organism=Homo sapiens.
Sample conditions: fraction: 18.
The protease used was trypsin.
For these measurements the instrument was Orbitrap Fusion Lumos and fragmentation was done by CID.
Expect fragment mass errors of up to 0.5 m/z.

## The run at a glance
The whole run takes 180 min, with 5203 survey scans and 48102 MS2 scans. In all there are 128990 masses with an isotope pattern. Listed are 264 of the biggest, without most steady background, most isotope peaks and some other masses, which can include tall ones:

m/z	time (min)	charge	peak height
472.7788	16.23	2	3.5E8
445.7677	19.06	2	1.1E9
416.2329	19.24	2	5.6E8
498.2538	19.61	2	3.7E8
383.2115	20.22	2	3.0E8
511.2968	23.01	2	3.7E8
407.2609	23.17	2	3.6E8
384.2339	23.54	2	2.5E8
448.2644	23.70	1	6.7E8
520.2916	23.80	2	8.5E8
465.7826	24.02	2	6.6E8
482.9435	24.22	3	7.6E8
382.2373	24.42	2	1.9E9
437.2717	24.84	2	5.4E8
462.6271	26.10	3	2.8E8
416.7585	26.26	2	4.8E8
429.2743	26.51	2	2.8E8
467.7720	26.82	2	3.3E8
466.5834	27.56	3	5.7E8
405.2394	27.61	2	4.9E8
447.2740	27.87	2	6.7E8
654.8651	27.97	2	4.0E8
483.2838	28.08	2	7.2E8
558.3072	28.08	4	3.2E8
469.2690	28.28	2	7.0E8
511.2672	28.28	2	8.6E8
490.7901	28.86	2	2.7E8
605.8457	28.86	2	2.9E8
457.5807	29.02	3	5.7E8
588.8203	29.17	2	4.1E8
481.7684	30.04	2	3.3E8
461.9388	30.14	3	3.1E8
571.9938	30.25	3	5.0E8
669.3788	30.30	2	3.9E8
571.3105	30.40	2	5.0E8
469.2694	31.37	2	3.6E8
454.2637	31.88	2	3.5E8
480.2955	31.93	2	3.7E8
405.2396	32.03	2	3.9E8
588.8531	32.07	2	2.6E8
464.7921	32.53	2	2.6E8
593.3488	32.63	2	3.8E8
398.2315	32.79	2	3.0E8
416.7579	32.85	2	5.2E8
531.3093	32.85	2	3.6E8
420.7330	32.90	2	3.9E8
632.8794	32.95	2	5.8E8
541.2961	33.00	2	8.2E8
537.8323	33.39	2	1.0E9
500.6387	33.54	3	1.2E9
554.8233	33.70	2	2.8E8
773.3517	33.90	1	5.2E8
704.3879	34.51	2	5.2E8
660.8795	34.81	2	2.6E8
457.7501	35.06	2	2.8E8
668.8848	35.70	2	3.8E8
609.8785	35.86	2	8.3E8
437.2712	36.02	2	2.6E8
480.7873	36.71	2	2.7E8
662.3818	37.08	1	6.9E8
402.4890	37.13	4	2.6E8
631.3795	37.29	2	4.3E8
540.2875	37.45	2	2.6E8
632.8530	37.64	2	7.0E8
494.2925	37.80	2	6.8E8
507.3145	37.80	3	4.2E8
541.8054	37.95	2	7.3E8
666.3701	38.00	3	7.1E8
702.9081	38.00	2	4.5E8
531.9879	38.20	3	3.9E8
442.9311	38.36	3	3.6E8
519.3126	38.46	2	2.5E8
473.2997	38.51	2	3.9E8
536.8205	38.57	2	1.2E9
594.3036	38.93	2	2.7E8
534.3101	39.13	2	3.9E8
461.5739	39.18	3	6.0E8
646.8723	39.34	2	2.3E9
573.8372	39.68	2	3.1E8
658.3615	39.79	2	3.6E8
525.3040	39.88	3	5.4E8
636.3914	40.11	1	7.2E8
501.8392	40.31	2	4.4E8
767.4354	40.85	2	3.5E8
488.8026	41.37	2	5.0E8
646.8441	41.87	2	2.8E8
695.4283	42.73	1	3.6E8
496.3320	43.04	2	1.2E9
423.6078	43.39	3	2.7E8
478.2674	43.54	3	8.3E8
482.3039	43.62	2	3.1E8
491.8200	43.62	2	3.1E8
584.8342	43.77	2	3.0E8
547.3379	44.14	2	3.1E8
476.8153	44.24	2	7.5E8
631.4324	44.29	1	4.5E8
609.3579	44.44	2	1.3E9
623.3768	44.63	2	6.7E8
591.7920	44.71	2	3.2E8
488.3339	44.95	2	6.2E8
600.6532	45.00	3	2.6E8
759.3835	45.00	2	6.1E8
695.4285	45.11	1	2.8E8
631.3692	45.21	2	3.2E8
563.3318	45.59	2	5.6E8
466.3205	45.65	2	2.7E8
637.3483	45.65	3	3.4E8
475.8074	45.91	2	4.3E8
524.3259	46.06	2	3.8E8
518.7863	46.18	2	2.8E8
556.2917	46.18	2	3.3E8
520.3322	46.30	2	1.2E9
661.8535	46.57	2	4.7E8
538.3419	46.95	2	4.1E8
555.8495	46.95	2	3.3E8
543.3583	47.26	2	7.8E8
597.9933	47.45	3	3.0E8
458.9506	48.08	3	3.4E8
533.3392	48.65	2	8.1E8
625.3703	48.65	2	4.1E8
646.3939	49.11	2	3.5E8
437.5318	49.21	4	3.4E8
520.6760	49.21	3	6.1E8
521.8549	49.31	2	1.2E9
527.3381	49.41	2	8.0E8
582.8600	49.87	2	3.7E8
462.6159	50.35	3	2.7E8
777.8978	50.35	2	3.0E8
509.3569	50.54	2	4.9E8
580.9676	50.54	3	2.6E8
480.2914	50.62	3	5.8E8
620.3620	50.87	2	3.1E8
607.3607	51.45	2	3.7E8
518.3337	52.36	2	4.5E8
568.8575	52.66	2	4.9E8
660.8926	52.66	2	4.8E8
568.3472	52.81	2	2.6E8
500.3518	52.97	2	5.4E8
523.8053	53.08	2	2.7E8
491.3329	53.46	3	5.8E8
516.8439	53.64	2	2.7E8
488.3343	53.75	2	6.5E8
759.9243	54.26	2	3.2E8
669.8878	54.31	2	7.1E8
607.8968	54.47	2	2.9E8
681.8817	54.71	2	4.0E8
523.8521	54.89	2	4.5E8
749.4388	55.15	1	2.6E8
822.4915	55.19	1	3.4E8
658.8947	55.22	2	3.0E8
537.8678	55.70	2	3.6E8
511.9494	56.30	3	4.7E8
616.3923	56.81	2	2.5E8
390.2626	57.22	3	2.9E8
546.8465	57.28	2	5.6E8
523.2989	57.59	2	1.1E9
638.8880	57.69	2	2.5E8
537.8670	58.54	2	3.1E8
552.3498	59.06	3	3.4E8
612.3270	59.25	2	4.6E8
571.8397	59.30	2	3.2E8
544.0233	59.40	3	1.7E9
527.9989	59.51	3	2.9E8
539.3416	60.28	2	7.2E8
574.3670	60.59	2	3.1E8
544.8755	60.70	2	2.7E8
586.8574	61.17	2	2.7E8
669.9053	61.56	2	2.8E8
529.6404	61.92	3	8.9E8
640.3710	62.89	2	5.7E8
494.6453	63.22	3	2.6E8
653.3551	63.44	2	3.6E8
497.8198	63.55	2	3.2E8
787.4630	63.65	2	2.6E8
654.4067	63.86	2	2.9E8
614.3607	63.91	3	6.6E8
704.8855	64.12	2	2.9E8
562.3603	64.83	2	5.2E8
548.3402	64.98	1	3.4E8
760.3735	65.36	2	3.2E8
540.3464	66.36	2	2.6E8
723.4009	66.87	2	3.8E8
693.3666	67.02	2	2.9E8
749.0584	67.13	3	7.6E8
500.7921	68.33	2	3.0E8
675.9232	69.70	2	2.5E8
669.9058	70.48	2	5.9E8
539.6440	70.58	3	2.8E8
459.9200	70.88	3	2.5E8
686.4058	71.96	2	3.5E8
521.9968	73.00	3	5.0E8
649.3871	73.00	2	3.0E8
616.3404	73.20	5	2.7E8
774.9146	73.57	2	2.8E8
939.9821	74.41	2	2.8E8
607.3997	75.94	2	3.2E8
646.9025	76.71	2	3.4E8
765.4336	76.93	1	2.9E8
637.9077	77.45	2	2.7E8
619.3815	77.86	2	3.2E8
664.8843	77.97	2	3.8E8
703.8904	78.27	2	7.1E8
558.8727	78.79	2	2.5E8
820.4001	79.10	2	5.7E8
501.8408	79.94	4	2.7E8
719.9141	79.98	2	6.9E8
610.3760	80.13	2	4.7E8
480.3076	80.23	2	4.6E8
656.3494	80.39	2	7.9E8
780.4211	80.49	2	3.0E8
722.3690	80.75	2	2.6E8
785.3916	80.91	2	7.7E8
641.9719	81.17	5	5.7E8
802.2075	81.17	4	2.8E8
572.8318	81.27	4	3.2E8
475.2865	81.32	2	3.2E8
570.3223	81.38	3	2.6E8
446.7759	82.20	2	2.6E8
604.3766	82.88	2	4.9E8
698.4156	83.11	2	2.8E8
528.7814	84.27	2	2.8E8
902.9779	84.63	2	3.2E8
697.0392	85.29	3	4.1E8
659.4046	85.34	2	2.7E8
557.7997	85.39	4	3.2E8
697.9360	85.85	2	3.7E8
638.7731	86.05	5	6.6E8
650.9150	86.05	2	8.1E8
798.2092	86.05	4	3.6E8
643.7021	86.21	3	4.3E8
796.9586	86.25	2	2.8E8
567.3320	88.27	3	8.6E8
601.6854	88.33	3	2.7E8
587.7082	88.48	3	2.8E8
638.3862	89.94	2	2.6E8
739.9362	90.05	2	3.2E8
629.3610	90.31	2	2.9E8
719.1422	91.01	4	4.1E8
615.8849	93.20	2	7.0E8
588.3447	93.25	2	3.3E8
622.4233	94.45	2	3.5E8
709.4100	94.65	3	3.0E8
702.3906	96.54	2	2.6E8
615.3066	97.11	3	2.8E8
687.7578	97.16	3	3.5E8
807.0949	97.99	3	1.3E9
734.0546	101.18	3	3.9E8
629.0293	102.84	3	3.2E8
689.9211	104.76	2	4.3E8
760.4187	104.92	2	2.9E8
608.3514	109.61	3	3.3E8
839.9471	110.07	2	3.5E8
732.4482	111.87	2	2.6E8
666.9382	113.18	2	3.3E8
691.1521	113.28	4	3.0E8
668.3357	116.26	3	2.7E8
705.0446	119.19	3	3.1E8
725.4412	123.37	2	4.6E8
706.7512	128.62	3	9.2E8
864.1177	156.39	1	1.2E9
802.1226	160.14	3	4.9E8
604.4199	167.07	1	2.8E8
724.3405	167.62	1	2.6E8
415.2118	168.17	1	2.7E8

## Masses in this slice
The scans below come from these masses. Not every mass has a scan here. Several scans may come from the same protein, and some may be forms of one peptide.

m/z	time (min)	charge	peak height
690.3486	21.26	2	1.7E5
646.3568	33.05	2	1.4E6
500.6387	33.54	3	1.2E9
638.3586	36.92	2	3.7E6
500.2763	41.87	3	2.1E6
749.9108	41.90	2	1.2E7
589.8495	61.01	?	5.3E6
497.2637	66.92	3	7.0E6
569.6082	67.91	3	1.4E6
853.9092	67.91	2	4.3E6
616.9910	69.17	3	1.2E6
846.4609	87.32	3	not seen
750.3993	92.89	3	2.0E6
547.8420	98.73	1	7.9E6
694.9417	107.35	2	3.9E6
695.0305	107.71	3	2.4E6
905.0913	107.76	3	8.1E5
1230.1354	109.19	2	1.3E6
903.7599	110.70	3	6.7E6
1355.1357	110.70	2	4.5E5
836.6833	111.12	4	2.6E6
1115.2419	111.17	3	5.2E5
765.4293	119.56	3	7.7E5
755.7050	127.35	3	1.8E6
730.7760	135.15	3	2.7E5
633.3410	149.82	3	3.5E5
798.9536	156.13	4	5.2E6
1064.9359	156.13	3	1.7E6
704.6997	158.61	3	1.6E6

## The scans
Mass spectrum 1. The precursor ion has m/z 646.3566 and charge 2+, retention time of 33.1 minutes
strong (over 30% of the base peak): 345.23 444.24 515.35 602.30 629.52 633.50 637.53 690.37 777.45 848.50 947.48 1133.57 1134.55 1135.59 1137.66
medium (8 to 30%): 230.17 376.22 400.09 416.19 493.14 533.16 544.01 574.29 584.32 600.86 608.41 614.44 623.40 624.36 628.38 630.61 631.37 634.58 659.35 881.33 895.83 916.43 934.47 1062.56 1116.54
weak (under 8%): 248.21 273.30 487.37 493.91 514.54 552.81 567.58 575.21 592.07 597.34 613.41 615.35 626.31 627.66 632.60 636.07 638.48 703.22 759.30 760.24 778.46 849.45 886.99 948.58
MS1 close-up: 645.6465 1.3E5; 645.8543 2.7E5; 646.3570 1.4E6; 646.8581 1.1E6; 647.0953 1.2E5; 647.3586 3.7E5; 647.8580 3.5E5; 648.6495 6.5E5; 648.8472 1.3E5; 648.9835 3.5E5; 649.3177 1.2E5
Peak labels: b1 (345.23) | y1 (376.22) | a2 (416.19) | b2 (444.24) | a3 (487.37) | b3 (515.35) | a4 (574.29) | b4-H2O (584.32) | b4 (602.30) | a5 (631.37) | y3 (633.50) | y3 isotope (634.58) | precursor-H2O^2+ (637.53) | b5 (659.35) | y4 (690.37) | y5-H2O (759.30) | y5 (777.45) | y5 isotope (778.46) | y6 (848.50) | y6 isotope (849.45) | b7 (916.43) | y7 (947.48) | y7 isotope (948.58)
Match: (+229.16)-DVASGPC(+57.02)K(+229.16) [99%]
Protein: Sex comb on midleg-like protein 2 (SCML2, Q9UQR0)

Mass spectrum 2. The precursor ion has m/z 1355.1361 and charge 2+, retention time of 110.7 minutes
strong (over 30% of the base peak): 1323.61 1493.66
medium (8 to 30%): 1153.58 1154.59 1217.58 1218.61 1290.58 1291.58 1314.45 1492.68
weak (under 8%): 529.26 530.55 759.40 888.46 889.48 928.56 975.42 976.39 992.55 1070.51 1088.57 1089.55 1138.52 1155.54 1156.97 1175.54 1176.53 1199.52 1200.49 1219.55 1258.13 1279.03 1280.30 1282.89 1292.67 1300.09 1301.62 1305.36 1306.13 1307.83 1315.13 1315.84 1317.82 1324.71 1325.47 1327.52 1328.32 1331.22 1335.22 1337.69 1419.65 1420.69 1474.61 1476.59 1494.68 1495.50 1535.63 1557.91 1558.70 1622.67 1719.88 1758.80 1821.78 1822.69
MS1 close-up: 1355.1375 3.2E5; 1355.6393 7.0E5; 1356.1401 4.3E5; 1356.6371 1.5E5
Peak labels: b6 (888.46) | b7 (975.42) | b7 isotope (976.39) | b8 (1088.57) | b9 (1175.54) | b9 isotope (1176.53) | y9-H2O (1199.52) | y9 (1217.58) | y9 isotope (1218.61) | b10 (1290.58) | b10 isotope (1291.58) | y10-H2O (1314.45) | y11 (1419.65) | b12-H2O (1474.61) | b12 (1492.68)
Match: (+229.16)-GWTGQESLSDSDPEM(+15.99)WELLQR [90%]
Protein: Serine hydroxymethyltransferase, mitochondrial (SHMT2, P34897)

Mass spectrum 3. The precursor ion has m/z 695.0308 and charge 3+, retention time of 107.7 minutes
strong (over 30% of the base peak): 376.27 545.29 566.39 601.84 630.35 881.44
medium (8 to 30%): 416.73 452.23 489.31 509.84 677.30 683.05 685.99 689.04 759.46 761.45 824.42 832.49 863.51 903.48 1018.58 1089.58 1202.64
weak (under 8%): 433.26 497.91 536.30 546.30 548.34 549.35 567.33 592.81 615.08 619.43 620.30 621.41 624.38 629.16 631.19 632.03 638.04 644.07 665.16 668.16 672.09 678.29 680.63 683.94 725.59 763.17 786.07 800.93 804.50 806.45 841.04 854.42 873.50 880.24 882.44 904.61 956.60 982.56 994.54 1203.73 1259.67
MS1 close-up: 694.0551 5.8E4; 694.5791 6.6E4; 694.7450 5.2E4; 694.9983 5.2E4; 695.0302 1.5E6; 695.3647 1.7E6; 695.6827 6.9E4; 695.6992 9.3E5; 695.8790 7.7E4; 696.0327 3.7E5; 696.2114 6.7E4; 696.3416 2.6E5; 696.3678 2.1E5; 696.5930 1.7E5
Peak labels: y1 (376.27) | b6^2+ (416.73) | b7^2+ (452.23) | b8^2+ (509.84) | b9-H2O^2+ (536.30) | b9^2+ (545.29) | y2-H2O (548.34) | y2 (566.39) | y2 isotope (567.33) | b10^2+ (601.84) | b11^2+ (630.35) | b12-H2O^2+ (685.99) | precursor-H2O^3+ (689.04) | b13^2+ (759.46) | b5 (761.45) | a6 (804.50) | y4-H2O (806.45) | y4 (824.42) | b6 (832.49) | b14^2+ (854.42) | y5-H2O (863.51) | y5 (881.44) | y5 isotope (882.44) | b7 (903.48) | b7 isotope (904.61) | y6 (994.54) | b8 (1018.58) | b9 (1089.58) | b10 (1202.64) | b10 isotope (1203.73) | b11 (1259.67)
Match: (+229.16)-MATEVAADALGEEW(+3.99)K(+229.16) [90%]
Protein: Small ribosomal subunit protein eS6 (RPS6, P62753)

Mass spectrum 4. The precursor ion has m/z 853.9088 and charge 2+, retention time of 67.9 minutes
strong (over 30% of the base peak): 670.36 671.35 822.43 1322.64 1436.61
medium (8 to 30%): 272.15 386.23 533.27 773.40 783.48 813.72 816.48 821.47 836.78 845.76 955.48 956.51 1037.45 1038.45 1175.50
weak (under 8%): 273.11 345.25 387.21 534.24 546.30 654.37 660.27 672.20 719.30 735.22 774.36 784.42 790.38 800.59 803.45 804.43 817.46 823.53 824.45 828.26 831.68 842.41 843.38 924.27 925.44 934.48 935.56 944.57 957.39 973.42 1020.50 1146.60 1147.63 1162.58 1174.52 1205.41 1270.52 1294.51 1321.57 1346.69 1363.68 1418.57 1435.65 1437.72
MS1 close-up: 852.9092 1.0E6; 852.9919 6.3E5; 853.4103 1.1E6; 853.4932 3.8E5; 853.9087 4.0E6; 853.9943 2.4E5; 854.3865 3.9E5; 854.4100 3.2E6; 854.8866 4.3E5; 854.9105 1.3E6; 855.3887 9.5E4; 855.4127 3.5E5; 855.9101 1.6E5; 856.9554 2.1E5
Peak labels: y2 (272.15) | b1 (345.25) | y3 (386.23) | y3 isotope (387.21) | y4 (533.27) | y4 isotope (534.24) | b3 (546.30) | b4 (660.27) | y5 (670.36) | b5 (773.40) | b5 isotope (774.36) | y6 (783.48) | precursor-NH3^2+ (845.76) | b6 (924.27) | y7 (934.48) | y7 isotope (935.56) | b7-NH3 (1020.50) | b7 (1037.45) | b8 (1174.52) | b9 (1321.57) | b10 (1435.65)
Match: (+229.16)-DSNNLC(+47.98)LHFNPR [90%]
Protein: Galectin-1 (LGALS1, P09382)

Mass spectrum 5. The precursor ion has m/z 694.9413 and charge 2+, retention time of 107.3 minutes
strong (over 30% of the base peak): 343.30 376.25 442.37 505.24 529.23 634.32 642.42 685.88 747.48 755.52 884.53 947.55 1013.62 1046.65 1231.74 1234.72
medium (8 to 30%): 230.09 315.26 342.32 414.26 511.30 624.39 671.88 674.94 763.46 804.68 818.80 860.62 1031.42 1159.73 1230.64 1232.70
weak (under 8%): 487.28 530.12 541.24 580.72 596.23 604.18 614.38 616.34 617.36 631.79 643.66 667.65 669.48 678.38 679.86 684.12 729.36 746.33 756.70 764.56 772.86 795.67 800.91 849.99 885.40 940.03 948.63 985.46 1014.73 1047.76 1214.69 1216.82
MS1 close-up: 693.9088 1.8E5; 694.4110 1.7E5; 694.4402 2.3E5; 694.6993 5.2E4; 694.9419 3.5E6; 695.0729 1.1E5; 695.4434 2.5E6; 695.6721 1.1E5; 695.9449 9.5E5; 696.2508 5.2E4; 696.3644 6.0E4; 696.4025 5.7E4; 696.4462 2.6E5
Peak labels: a1 (315.26) | b1 (343.30) | y1 (376.25) | a2 (414.26) | b2 (442.37) | y2-H2O (487.28) | y2 (505.24) | b3-H2O (511.30) | b3 (529.23) | b3 isotope (530.12) | y3-H2O (616.34) | b4-H2O (624.39) | y3 (634.32) | b4 (642.42) | precursor-H2O^2+ (685.88) | y4-H2O (729.36) | y4 (747.48) | b5 (755.52) | b5 isotope (756.70) | y5 (860.62) | b6 (884.53) | b6 isotope (885.40) | y6 (947.55) | y6 isotope (948.63) | b7 (1013.62) | b7 isotope (1014.73) | y7 (1046.65) | y7 isotope (1047.76)
Match: (+229.16)-LVSILEEK(+229.16) [99%]
Protein: FH1/FH2 domain-containing protein 1 (FHOD1, Q9Y613)

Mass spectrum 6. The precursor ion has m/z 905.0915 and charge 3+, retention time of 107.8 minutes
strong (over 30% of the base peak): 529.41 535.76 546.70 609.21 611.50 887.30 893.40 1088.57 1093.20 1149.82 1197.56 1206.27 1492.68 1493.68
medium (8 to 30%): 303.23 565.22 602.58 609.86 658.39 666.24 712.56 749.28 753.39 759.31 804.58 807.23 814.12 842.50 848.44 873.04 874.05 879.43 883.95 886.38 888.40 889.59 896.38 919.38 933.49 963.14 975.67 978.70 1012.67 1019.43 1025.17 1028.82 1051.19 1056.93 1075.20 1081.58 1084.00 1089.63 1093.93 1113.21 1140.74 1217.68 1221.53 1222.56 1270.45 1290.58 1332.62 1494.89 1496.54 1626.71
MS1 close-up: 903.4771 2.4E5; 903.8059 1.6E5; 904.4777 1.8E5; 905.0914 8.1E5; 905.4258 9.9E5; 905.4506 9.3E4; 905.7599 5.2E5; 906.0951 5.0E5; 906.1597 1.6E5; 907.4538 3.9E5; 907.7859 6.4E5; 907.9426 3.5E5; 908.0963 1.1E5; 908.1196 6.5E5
Compared with scan 2, the neutral mass is about 4.00 Da heavier. The peaks in common include scan 2's b8, b10 and b12. Moved by the same mass: scan 2's y9 to 1221.53.
Peak labels: y2 (303.23) | y4 (529.41) | y9^2+ (611.50) | y5 (658.39) | y11^2+ (712.56) | b5 (759.31) | y6 (848.44) | b15^2+ (933.49) | b16-H2O^2+ (1019.43) | b17-H2O^2+ (1084.00) | b8 (1088.57) | b8 isotope (1089.63) | b17^2+ (1093.20) | b18-H2O^2+ (1140.74) | b18^2+ (1149.82) | b19^2+ (1206.27) | y9 (1221.53) | y9 isotope (1222.56) | b10 (1290.58) | b12 (1492.68) | b12 isotope (1493.68)
Match: (+229.16)-GWTGQESLSDSDPEM(+15.99)W(+3.99)ELLQR [90%]
Protein: Serine hydroxymethyltransferase, mitochondrial (SHMT2, P34897)

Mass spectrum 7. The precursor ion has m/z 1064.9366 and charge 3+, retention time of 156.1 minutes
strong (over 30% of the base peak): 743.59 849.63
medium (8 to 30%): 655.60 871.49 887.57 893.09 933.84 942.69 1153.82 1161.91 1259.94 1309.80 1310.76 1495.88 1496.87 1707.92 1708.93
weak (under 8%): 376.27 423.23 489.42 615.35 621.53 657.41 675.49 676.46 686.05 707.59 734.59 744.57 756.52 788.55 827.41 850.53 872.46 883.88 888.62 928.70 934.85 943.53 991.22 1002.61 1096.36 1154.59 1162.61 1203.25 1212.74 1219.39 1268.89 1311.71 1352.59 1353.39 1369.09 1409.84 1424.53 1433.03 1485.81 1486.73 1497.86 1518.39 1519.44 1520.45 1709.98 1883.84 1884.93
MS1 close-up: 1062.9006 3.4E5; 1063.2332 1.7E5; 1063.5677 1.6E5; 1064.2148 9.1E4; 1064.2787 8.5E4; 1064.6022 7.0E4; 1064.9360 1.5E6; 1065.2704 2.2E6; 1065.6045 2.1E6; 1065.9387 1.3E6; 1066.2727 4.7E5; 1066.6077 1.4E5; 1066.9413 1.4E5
Peak labels: y1 (376.27) | y2 (489.42) | b9^2+ (621.53) | y9^2+ (655.60) | y3 (675.49) | y3 isotope (676.46) | b10^2+ (686.05) | b11^2+ (743.59) | b5 (756.52) | y4 (788.55) | b13^2+ (849.63) | b6 (871.49) | b6 isotope (872.46) | y5 (887.57) | y5 isotope (888.62) | b14^2+ (893.09) | b15-H2O^2+ or b15-NH3^2+ (933.84) | b15^2+ (942.69) | b16^2+ (991.22) | y6 (1002.61) | b18^2+ (1096.36) | b19^2+ (1153.82) | y18^2+ (1161.91) | b20^2+ (1203.25) | y8 (1212.74) | y19^2+ (1219.39) | b21^2+ or y20-H2O^2+ (1259.94) | y20^2+ (1268.89) | y9 (1309.80) | y9 isotope (1310.76) | y23^2+ (1433.03) | b11 (1485.81) | b11 isotope (1486.73) | y11 (1495.88) | y11 isotope (1496.87) | y13 (1707.92) | y13 isotope (1708.93) | b15 (1883.84)
Match: (+229.16)-VQSLVDTIREDPDSVPPIDVLWIK(+229.16) [99%]
Protein: Sulfiredoxin-1 (SRXN1, Q9BYN0)

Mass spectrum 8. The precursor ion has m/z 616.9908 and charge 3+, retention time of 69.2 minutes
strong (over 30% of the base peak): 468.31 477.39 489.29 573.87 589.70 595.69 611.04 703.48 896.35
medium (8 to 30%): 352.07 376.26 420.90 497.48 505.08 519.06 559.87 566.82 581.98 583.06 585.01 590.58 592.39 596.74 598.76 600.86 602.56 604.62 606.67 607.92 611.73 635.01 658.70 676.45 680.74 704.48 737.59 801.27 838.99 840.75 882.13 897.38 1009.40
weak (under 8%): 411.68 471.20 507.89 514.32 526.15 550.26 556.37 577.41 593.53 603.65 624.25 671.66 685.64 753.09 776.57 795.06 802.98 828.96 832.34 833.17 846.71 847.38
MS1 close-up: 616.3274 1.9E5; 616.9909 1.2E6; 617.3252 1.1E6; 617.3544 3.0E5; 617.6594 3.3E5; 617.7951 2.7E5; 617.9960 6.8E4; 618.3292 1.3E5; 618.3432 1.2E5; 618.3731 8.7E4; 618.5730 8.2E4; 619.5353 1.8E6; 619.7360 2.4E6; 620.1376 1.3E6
Peak labels: y1 (376.26) | y5^2+ (420.90) | y6-H2O^2+ (468.31) | y6^2+ (477.39) | y2 (489.29) | b2 or b6^2+ (505.08) | b7^2+ (573.87) | y3 (602.56) | y3 isotope (603.65) | precursor-H2O^3+ (611.04) | b9^2+ (680.74) | y4 (703.48) | y4 isotope (704.48) | b10^2+ (737.59) | b5 (896.35) | b5 isotope (897.38) | b6 (1009.40)
Match: (+229.16)-C(+57.02)DM(+15.99)EDIHTLLK(+229.16) [99%]
Protein: TBC1 domain family member 4 (TBC1D4, O60343)

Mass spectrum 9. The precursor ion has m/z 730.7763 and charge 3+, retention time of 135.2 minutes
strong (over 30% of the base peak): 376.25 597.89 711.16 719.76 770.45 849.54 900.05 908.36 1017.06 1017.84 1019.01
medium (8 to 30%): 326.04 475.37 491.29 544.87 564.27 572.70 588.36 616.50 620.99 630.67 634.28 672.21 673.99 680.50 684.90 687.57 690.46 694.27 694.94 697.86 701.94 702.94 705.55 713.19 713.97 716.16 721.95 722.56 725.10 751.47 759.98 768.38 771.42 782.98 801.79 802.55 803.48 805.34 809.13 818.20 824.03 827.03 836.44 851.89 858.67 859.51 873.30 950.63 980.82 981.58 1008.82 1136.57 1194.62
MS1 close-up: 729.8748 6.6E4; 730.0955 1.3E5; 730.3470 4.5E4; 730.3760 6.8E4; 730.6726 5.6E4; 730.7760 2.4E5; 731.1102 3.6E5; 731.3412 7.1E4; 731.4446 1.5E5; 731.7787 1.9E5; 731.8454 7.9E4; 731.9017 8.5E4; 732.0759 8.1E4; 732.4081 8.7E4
Peak labels: y1 (376.25) | y2 (475.37) | y3 (588.36) | b6^2+ (620.99) | y8^2+ (711.16) | precursor-H2O^3+ (725.10) | b8^2+ (751.47) | y9^2+ (768.38) | b4 (770.45) | b4 isotope (771.42) | y10^2+ (818.20) | b10-H2O^2+ (849.54) | b10^2+ (858.67) | b11^2+ (908.36) | y6 (950.63)
Match: (+229.16)-YYVDK(+229.16)LFNTIVK(+229.16) [95%]
Protein: Ras GTPase-activating protein 2 (RASA2, Q15283)

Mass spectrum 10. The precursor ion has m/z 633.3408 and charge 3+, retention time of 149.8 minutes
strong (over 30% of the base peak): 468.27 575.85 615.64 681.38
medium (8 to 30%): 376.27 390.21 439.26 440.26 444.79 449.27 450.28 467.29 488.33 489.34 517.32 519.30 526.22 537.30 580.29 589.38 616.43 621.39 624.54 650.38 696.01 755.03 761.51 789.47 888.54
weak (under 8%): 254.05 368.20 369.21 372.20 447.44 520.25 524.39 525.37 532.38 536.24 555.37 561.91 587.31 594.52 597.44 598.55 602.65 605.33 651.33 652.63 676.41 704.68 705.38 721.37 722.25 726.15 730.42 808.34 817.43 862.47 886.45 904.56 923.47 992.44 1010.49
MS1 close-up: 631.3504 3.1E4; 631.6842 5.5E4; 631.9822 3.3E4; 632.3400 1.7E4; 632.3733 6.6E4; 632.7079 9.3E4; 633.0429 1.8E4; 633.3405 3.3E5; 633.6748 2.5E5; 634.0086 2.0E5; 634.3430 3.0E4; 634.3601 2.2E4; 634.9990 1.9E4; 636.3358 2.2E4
Peak labels: y3-H2O (372.20) | y3 (390.21) | b6^2+ (444.79) | b7^2+ (488.33) | y4-H2O (519.30) | y4 (537.30) | y10^2+ (555.37) | b9-H2O^2+ (580.29) | b3-H2O (587.31) | b9^2+ (589.38) | b3 (605.33) | b10-H2O^2+ (615.64) | y5 (650.38) | y5 isotope (651.33) | b4 (676.41) | b11^2+ (681.38) | y6 (721.37) | y6 isotope (722.25) | b12^2+ (755.03) | a5 (761.51) | b5 (789.47) | b14^2+ (862.47) | b6 (888.54) | y8 (923.47) | y9-H2O (992.44) | y9 (1010.49)
Match: (+229.16)-MIMALVSDSALFNTR [90%]
Protein: Cytosolic phospholipase A2 (PLA2G4A, P47712)

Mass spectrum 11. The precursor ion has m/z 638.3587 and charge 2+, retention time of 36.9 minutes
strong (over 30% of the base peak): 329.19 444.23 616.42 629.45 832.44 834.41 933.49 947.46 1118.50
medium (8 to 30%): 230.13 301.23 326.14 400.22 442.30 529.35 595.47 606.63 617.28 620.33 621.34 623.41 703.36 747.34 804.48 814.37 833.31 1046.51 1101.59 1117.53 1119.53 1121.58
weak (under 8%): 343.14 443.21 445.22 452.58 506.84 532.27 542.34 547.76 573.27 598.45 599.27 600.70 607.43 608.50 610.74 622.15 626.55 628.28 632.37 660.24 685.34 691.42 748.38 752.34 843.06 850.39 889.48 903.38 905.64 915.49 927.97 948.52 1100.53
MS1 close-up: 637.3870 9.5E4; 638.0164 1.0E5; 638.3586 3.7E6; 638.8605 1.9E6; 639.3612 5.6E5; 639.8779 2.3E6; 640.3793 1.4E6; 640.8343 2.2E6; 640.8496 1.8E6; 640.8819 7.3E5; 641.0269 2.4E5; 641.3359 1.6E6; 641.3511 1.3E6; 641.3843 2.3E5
Peak labels: a1 (301.23) | y3-NH3 (326.14) | b1 (329.19) | y3 (343.14) | b2 (442.30) | b2 isotope (443.21) | y4 (444.23) | y4 isotope (445.22) | b3 (529.35) | y5 (573.27) | b4-H2O (598.45) | b4 (616.42) | b4 isotope (617.28) | precursor-H2O^2+ (629.45) | y6 (660.24) | b5-H2O (685.34) | b5 (703.36) | y7 (747.34) | y7 isotope (748.38) | a6 (804.48) | b6-H2O (814.37) | b6 (832.44) | b6 isotope (833.31) | y8 (834.41) | b7-H2O (915.49) | b7 (933.49) | y9 (947.46) | y9 isotope (948.52) | b9 (1101.59)
Match: (+229.16)-VLSSSETPAR [99%]
Protein: Histone deacetylase 7 (HDAC7, Q8WUI4)

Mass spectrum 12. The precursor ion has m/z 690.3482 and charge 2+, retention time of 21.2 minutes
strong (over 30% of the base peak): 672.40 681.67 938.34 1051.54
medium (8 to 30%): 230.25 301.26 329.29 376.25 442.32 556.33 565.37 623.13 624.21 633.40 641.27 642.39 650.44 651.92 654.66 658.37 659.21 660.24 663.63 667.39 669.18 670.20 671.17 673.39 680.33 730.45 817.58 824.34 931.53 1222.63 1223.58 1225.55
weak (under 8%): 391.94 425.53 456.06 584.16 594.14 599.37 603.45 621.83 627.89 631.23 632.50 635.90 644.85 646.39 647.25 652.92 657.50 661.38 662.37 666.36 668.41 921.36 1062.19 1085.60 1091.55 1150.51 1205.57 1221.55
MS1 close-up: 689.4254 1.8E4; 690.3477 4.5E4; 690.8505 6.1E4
Peak labels: a1 (301.26) | b1 (329.29) | b2 (442.32) | b3 (556.33) | precursor-H2O^2+ (681.67) | b5 (730.45) | b6 (817.58) | y7 (824.34) | y8-NH3 (921.36) | b7 (931.53) | y8 (938.34) | y9 (1051.54) | b8 (1091.55) | b9 (1205.57)
Match: (+229.16)-VINSSSNC(+57.02)NR [99%]
Protein: ER degradation-enhancing alpha-mannosidase-like protein 1 (EDEM1, Q92611)

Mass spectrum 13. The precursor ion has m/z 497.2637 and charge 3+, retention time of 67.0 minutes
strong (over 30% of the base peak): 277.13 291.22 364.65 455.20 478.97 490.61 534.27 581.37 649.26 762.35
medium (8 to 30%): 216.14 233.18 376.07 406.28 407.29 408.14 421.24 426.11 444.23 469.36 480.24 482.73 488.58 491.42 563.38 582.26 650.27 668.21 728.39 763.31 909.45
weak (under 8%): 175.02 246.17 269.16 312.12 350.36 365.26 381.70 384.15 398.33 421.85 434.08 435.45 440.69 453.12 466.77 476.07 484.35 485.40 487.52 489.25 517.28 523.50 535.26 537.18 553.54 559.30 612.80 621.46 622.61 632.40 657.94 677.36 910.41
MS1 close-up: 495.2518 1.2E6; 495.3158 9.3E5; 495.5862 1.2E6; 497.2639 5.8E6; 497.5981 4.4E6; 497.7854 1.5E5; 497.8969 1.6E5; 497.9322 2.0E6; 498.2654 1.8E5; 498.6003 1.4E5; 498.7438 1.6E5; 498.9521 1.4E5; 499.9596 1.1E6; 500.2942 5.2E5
Peak labels: y2 (246.17) | b3^2+ (291.22) | b4^2+ (364.65) | y6^2+ (381.70) | y3 (406.28) | b5^2+ (421.24) | b2 (444.23) | y7^2+ (455.20) | b6^2+ (478.97) | y4 (534.27) | y4 isotope (535.26) | b3-H2O (563.38) | b3 (581.37) | b3 isotope (582.26) | y5 (649.26) | y5 isotope (650.27) | b4 (728.39) | y6 (762.35) | y6 isotope (763.31) | y7 (909.45) | y7 isotope (910.41)
Match: (+229.16)-LTHFLDQC(+57.02)AR [99%]
Protein: FH1/FH2 domain-containing protein 1 (FHOD1, Q9Y613)

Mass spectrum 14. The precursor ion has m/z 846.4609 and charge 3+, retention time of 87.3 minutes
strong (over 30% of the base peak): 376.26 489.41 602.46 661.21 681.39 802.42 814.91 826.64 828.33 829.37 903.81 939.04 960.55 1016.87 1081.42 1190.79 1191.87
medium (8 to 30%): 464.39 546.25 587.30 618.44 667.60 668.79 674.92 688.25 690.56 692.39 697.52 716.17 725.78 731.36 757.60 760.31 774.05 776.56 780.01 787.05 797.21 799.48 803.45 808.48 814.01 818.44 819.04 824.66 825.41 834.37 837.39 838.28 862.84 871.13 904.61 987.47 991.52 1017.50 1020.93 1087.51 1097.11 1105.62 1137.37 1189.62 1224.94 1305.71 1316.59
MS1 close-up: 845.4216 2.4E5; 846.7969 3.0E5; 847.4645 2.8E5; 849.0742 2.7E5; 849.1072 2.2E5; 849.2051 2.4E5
Peak labels: y1 (376.26) | b3 (546.25) | y3 (618.44) | b4 (661.21) | b8^2+ (681.39) | y4 (731.36) | y11^2+ (760.31) | b10^2+ (774.05) | b12^2+ (903.81) | y12^2+ (939.04) | b13^2+ (960.55) | y6 (991.52) | b14^2+ (1016.87) | b15^2+ (1081.42) | y15^2+ (1097.11) | y7 (1105.62) | y9 (1305.71)
Match: (+229.16)-DNSDK(+229.16)TLEANEMLLEK(+229.16) [99%]
Protein: Myomegalin (PDE4DIP, Q5VU43)

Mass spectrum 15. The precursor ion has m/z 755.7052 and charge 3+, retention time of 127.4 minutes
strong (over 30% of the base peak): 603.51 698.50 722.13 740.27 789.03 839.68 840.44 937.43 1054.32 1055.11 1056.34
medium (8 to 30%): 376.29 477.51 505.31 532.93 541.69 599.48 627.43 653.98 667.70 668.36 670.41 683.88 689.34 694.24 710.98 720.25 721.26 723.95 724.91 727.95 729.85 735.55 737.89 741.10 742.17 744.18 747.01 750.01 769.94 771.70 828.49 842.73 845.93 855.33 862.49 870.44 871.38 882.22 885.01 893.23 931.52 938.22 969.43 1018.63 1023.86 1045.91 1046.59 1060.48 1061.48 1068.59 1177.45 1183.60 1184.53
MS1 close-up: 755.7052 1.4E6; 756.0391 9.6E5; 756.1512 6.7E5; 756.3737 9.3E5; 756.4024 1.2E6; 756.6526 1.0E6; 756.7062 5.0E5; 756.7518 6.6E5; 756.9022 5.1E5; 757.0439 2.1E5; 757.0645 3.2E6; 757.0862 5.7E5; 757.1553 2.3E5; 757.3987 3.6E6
Peak labels: none made
Match: none found

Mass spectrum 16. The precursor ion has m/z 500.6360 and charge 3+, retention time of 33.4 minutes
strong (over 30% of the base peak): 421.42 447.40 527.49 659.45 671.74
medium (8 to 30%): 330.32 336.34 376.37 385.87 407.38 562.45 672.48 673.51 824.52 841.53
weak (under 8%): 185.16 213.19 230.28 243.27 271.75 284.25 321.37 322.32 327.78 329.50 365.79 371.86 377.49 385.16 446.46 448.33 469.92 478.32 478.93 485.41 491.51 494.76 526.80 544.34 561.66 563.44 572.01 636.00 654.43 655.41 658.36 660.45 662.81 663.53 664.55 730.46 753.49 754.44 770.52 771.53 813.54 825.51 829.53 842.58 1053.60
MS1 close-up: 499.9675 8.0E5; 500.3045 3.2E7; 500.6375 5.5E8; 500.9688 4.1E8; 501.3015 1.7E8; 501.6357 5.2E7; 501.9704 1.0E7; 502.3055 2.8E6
Peak labels: y4^2+ (330.32) | b4^2+ (336.34) | y5^2+ (365.79) | y1 (376.37) | y1 isotope (377.49) | b5^2+ (385.87) | b6^2+ (421.42) | y2 (447.40) | y2 isotope (448.33) | b7^2+ (469.92) | b2 (485.41) | b8^2+ (527.49) | y3 (562.45) | y3 isotope (563.44) | b4-NH3 (654.43) | b4-NH3 isotope (655.41) | y4 (659.45) | y4 isotope (660.45) | y5 (730.46) | b5-NH3 (753.49) | b5-NH3 isotope (754.44) | b5 (770.52) | b5 isotope (771.53) | b6-NH3 (824.52) | b6-NH3 isotope (825.51) | y6 (829.53) | b6 (841.53) | b6 isotope (842.58) | b8 (1053.60)
Match: (+229.16)-VRGEVAPDAK(+229.16) [99%]
Protein: Galectin-1 (LGALS1, P09382)

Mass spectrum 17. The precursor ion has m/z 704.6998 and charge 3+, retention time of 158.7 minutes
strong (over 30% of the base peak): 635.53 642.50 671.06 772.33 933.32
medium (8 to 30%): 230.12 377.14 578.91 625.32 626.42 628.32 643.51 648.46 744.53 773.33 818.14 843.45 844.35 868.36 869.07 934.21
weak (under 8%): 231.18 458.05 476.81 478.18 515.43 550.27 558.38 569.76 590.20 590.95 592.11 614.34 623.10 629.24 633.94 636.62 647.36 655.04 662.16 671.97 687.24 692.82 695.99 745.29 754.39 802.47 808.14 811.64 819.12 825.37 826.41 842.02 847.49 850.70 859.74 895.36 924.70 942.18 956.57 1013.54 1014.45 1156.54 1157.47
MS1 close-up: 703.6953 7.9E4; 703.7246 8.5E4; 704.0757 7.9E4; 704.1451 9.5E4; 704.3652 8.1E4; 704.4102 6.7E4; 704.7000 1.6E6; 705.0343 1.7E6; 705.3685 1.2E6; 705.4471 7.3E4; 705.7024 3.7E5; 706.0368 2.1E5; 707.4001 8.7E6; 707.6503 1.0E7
Peak labels: y2 (230.12) | y3 (377.14) | y4 (478.18) | b9^2+ (550.27) | b10^2+ (578.91) | y5 (625.32) | b11^2+ (635.53) | b4 (642.50) | b4 isotope (643.51) | b12^2+ (671.06) | b13^2+ (744.53) | y6-H2O (754.39) | y6 (772.33) | y6 isotope (773.33) | b14^2+ (818.14) | y7-H2O (825.37) | y7 (843.45) | y7 isotope (844.35) | b15^2+ (868.36) | b16-H2O^2+ (933.32) | b16^2+ (942.18) | y8 (956.57) | y9 (1013.54) | y9 isotope (1014.45) | b10 (1156.54) | b10 isotope (1157.47)
Match: (+229.16)-ALDLPSSGEGLAFFTFPN [99%]
Protein: Heme oxygenase 1 (HMOX1, P09601)

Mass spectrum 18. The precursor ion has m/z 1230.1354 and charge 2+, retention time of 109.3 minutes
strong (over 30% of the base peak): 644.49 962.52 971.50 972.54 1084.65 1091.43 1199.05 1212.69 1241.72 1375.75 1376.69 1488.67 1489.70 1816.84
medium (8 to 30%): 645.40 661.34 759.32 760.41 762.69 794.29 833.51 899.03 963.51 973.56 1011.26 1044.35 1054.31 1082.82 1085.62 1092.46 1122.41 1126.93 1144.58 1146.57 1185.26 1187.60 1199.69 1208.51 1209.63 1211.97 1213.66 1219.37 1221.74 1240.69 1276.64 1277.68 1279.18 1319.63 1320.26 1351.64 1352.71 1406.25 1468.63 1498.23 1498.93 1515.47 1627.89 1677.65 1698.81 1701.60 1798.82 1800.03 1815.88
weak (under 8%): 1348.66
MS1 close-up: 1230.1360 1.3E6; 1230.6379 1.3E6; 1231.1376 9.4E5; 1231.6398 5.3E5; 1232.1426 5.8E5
Peak labels: y6 (644.49) | y6 isotope (645.40) | b4 (661.34) | y7 (759.32) | b6 (833.51) | b7 (962.52) | b7 isotope (963.51) | y9 (971.50) | y9 isotope (972.54) | y10 (1084.65) | y10 isotope (1085.62) | b8 (1091.43) | b8 isotope (1092.46) | b9 (1219.37) | y12 (1240.69) | b10 (1276.64) | y13-NH3 (1351.64) | y13-NH3 isotope (1352.71) | b11 (1375.75) | b11 isotope (1376.69) | b12 (1488.67) | y17 or b15-NH3 (1798.82) | b15 (1815.88)
Match: (+229.16)-ALSC(+57.02)TAEEQGVLPDDLSGVIR [99%]
Protein: Guanine nucleotide-binding protein G(i) subunit alpha-2 (GNAI2, P04899)

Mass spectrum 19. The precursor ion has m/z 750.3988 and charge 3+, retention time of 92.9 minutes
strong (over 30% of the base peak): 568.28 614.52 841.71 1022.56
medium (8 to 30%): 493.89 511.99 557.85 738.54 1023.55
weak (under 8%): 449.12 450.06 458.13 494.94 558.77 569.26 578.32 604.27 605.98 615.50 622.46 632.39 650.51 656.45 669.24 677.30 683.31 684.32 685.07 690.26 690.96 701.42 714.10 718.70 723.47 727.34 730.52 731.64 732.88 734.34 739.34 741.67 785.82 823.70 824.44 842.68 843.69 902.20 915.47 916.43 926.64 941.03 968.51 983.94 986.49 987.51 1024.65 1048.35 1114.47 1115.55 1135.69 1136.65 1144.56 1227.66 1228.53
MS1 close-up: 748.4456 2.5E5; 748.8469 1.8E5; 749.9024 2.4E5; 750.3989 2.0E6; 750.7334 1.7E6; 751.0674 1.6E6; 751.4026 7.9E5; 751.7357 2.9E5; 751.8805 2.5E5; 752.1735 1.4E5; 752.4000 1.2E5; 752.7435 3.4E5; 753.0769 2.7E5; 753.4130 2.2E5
Peak labels: b7^2+ (493.89) | y7^2+ (511.99) | b8^2+ (557.85) | y5 (568.28) | y5 isotope (569.26) | b9^2+ (614.52) | b5-H2O (734.34) | b11^2+ (841.71) | b6 (915.47) | b7 (986.49) | b7 isotope (987.51) | y7 (1022.56) | y7 isotope (1023.55) | b8 (1114.47) | b8 isotope (1115.55) | y8 (1135.69) | y8 isotope (1136.65) | b9 (1227.66) | b9 isotope (1228.53)
Match: (+229.16)-NSFSSYAQLPK(+229.16)PTSTY [90%]
Protein: Spermatogenesis-defective protein 39 homolog (VIPAS39, Q9H9C1)

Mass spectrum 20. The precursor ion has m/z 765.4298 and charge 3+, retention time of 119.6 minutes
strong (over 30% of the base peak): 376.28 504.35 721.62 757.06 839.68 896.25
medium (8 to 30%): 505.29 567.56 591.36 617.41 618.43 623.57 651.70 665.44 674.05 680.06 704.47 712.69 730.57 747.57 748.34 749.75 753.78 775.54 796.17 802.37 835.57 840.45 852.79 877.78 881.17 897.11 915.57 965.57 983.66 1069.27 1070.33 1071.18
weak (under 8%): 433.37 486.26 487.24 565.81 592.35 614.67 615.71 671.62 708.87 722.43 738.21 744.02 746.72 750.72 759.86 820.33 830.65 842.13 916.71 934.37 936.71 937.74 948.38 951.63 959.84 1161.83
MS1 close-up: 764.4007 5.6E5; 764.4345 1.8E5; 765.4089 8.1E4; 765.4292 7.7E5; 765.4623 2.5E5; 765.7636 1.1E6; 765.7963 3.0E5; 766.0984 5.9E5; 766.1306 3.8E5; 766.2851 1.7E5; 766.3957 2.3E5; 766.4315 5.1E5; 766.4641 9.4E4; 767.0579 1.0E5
Peak labels: y1 (376.28) | y2-H2O (486.26) | y2-NH3 (487.24) | y2 (504.35) | y2 isotope (505.29) | b8^2+ (565.81) | y3 (617.41) | y3 isotope (618.43) | b9^2+ (623.57) | b10^2+ (680.06) | b11-H2O^2+ (721.62) | b11^2+ (730.57) | b12-H2O^2+ (757.06) | b5 (802.37) | y5 (835.57) | b13^2+ (839.68) | b14^2+ (896.25) | b6 (915.57) | y6 (936.71) | y6 isotope (937.74)
Match: (+229.16)-SQQTQLNTDLTAFLQK(+229.16) [99%]
Protein: RWD domain-containing protein 2B (RWDD2B, P57060)

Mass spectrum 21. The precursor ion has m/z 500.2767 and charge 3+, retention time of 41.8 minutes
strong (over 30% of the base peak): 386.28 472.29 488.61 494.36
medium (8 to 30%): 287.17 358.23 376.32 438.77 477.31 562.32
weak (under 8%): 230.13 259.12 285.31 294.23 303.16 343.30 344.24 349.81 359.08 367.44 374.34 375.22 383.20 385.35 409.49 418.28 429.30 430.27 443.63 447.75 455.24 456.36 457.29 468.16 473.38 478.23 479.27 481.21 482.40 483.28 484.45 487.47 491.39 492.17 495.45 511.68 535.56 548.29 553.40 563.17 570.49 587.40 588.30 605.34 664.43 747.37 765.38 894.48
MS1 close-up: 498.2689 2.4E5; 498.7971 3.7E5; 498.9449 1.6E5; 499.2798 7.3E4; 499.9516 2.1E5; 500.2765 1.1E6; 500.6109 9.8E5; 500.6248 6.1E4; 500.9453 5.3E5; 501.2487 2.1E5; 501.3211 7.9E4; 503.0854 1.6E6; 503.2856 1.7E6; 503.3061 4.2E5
Peak labels: y3^2+ (303.16) | y1-H2O (358.23) | y1-H2O isotope (359.08) | b5-H2O^2+ (374.34) | y1 (376.32) | b5^2+ (383.20) | b6-H2O^2+ (438.77) | b6^2+ (447.75) | y2 (477.31) | y2 isotope (478.23) | precursor-H2O^3+ (494.36) | b8^2+ (562.32) | y3-H2O (587.40) | y3-H2O isotope (588.30) | y3 (605.34) | b4 (664.43) | b5 (765.38) | b6 (894.48)
Match: (+229.16)-AFSETEQTK(+229.16) [99%]
Protein: eIF5-mimic protein 1 (BZW2, Q9Y6E2)

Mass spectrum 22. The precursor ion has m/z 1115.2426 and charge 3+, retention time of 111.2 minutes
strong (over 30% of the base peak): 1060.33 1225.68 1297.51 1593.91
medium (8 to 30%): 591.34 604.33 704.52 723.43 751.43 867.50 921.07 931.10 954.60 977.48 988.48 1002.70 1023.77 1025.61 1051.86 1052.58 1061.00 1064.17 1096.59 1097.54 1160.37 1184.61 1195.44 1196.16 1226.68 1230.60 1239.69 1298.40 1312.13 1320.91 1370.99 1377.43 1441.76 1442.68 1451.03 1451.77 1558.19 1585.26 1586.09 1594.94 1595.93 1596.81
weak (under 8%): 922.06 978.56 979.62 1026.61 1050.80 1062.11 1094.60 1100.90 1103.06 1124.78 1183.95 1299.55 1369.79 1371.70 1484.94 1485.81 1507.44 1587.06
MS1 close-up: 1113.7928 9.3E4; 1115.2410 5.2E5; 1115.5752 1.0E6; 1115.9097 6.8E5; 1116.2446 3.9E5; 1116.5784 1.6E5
Peak labels: y3 (591.34) | b3 (604.33) | y4 (704.52) | a4 (723.43) | b4 (751.43) | y5 (867.50) | b12^2+ (921.07) | y12^2+ (931.10) | y6 (954.60) | b6 (977.48) | b6 isotope (978.56) | y13^2+ (988.48) | b13^2+ (1002.70) | y14^2+ (1023.77) | y7 (1025.61) | y7 isotope (1026.61) | b14^2+ (1060.33) | y8 (1096.59) | y16^2+ (1103.06) | b15^2+ (1124.78) | b16^2+ (1160.37) | y17^2+ (1184.61) | b17^2+ (1195.44) | y9 (1225.68) | y9 isotope (1226.68) | b18-NH3^2+ or b18-H2O^2+ (1230.60) | y19^2+ (1297.51) | b19-NH3^2+ or b19-H2O^2+ (1312.13) | b19^2+ (1320.91) | b10 (1369.79) | y20^2+ (1370.99) | b20^2+ (1377.43) | y21^2+ (1451.03) | b22^2+ (1484.94) | y22^2+ (1507.44)
Match: (+229.16)-TIC(+57.02)FPEYTGANK(+229.16)YDEAASYIQSK(+229.16) [99%]
Protein: Guanine nucleotide-binding protein G(i) subunit alpha-2 (GNAI2, P04899)

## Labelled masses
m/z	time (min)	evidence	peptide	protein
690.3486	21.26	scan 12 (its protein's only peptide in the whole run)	(+229.16)-VINSSSNC(+57.02)NR	EDEM1 (rests on one peptide)
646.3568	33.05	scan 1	(+229.16)-DVASGPC(+57.02)K(+229.16)	SCML2
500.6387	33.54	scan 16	(+229.16)-VRGEVAPDAK(+229.16)	LGALS1
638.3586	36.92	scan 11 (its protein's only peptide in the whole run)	(+229.16)-VLSSSETPAR	HDAC7 (rests on one peptide)
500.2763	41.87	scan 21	(+229.16)-AFSETEQTK(+229.16)	BZW2
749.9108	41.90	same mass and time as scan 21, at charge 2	(+229.16)-AFSETEQTK(+229.16)	BZW2
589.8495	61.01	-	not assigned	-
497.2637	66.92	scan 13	(+229.16)-LTHFLDQC(+57.02)AR	FHOD1
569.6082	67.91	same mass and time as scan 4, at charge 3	(+229.16)-DSNNLC(+47.98)LHFNPR	LGALS1
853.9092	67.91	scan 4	(+229.16)-DSNNLC(+47.98)LHFNPR	LGALS1
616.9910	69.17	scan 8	(+229.16)-C(+57.02)DM(+15.99)EDIHTLLK(+229.16)	TBC1D4
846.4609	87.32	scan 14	(+229.16)-DNSDK(+229.16)TLEANEMLLEK(+229.16)	PDE4DIP
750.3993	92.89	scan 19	(+229.16)-NSFSSYAQLPK(+229.16)PTSTY	VIPAS39
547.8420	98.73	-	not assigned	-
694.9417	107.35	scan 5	(+229.16)-LVSILEEK(+229.16)	FHOD1
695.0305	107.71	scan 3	(+229.16)-MATEVAADALGEEW(+3.99)K(+229.16)	RPS6
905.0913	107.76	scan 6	(+229.16)-GWTGQESLSDSDPEM(+15.99)W(+3.99)ELLQR	SHMT2
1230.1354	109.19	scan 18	(+229.16)-ALSC(+57.02)TAEEQGVLPDDLSGVIR	GNAI2
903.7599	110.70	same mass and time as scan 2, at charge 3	(+229.16)-GWTGQESLSDSDPEM(+15.99)WELLQR	SHMT2
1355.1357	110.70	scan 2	(+229.16)-GWTGQESLSDSDPEM(+15.99)WELLQR	SHMT2
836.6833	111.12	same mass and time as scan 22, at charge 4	(+229.16)-TIC(+57.02)FPEYTGANK(+229.16)YDEAASYIQSK(+229.16)	GNAI2
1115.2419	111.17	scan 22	(+229.16)-TIC(+57.02)FPEYTGANK(+229.16)YDEAASYIQSK(+229.16)	GNAI2
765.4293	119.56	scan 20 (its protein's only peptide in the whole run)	(+229.16)-SQQTQLNTDLTAFLQK(+229.16)	RWDD2B (rests on one peptide)
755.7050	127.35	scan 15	not assigned	-
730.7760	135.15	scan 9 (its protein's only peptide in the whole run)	(+229.16)-YYVDK(+229.16)LFNTIVK(+229.16)	RASA2 (rests on one peptide)
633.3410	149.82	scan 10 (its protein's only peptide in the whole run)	(+229.16)-MIMALVSDSALFNTR	PLA2G4A (rests on one peptide)
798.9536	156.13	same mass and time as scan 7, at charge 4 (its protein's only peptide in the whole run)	(+229.16)-VQSLVDTIREDPDSVPPIDVLWIK(+229.16)	SRXN1 (rests on one peptide)
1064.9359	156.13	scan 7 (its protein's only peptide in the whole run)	(+229.16)-VQSLVDTIREDPDSVPPIDVLWIK(+229.16)	SRXN1 (rests on one peptide)
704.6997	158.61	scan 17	(+229.16)-ALDLPSSGEGLAFFTFPN	HMOX1

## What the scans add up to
- Scans 4 and 16: 2 peptides of Galectin-1 (LGALS1, P09382). These scans cover residues 20-29 and 38-49 of its 135 residues.
- Scans 5 and 13: 2 peptides of FH1/FH2 domain-containing protein 1 (FHOD1, Q9Y613). These scans cover residues 259-266 and 929-938 of its 1164 residues.
- Scans 18 and 22: 2 peptides of Guanine nucleotide-binding protein G(i) subunit alpha-2 (GNAI2, P04899). These scans cover residues 109-129 and 285-307 of its 355 residues.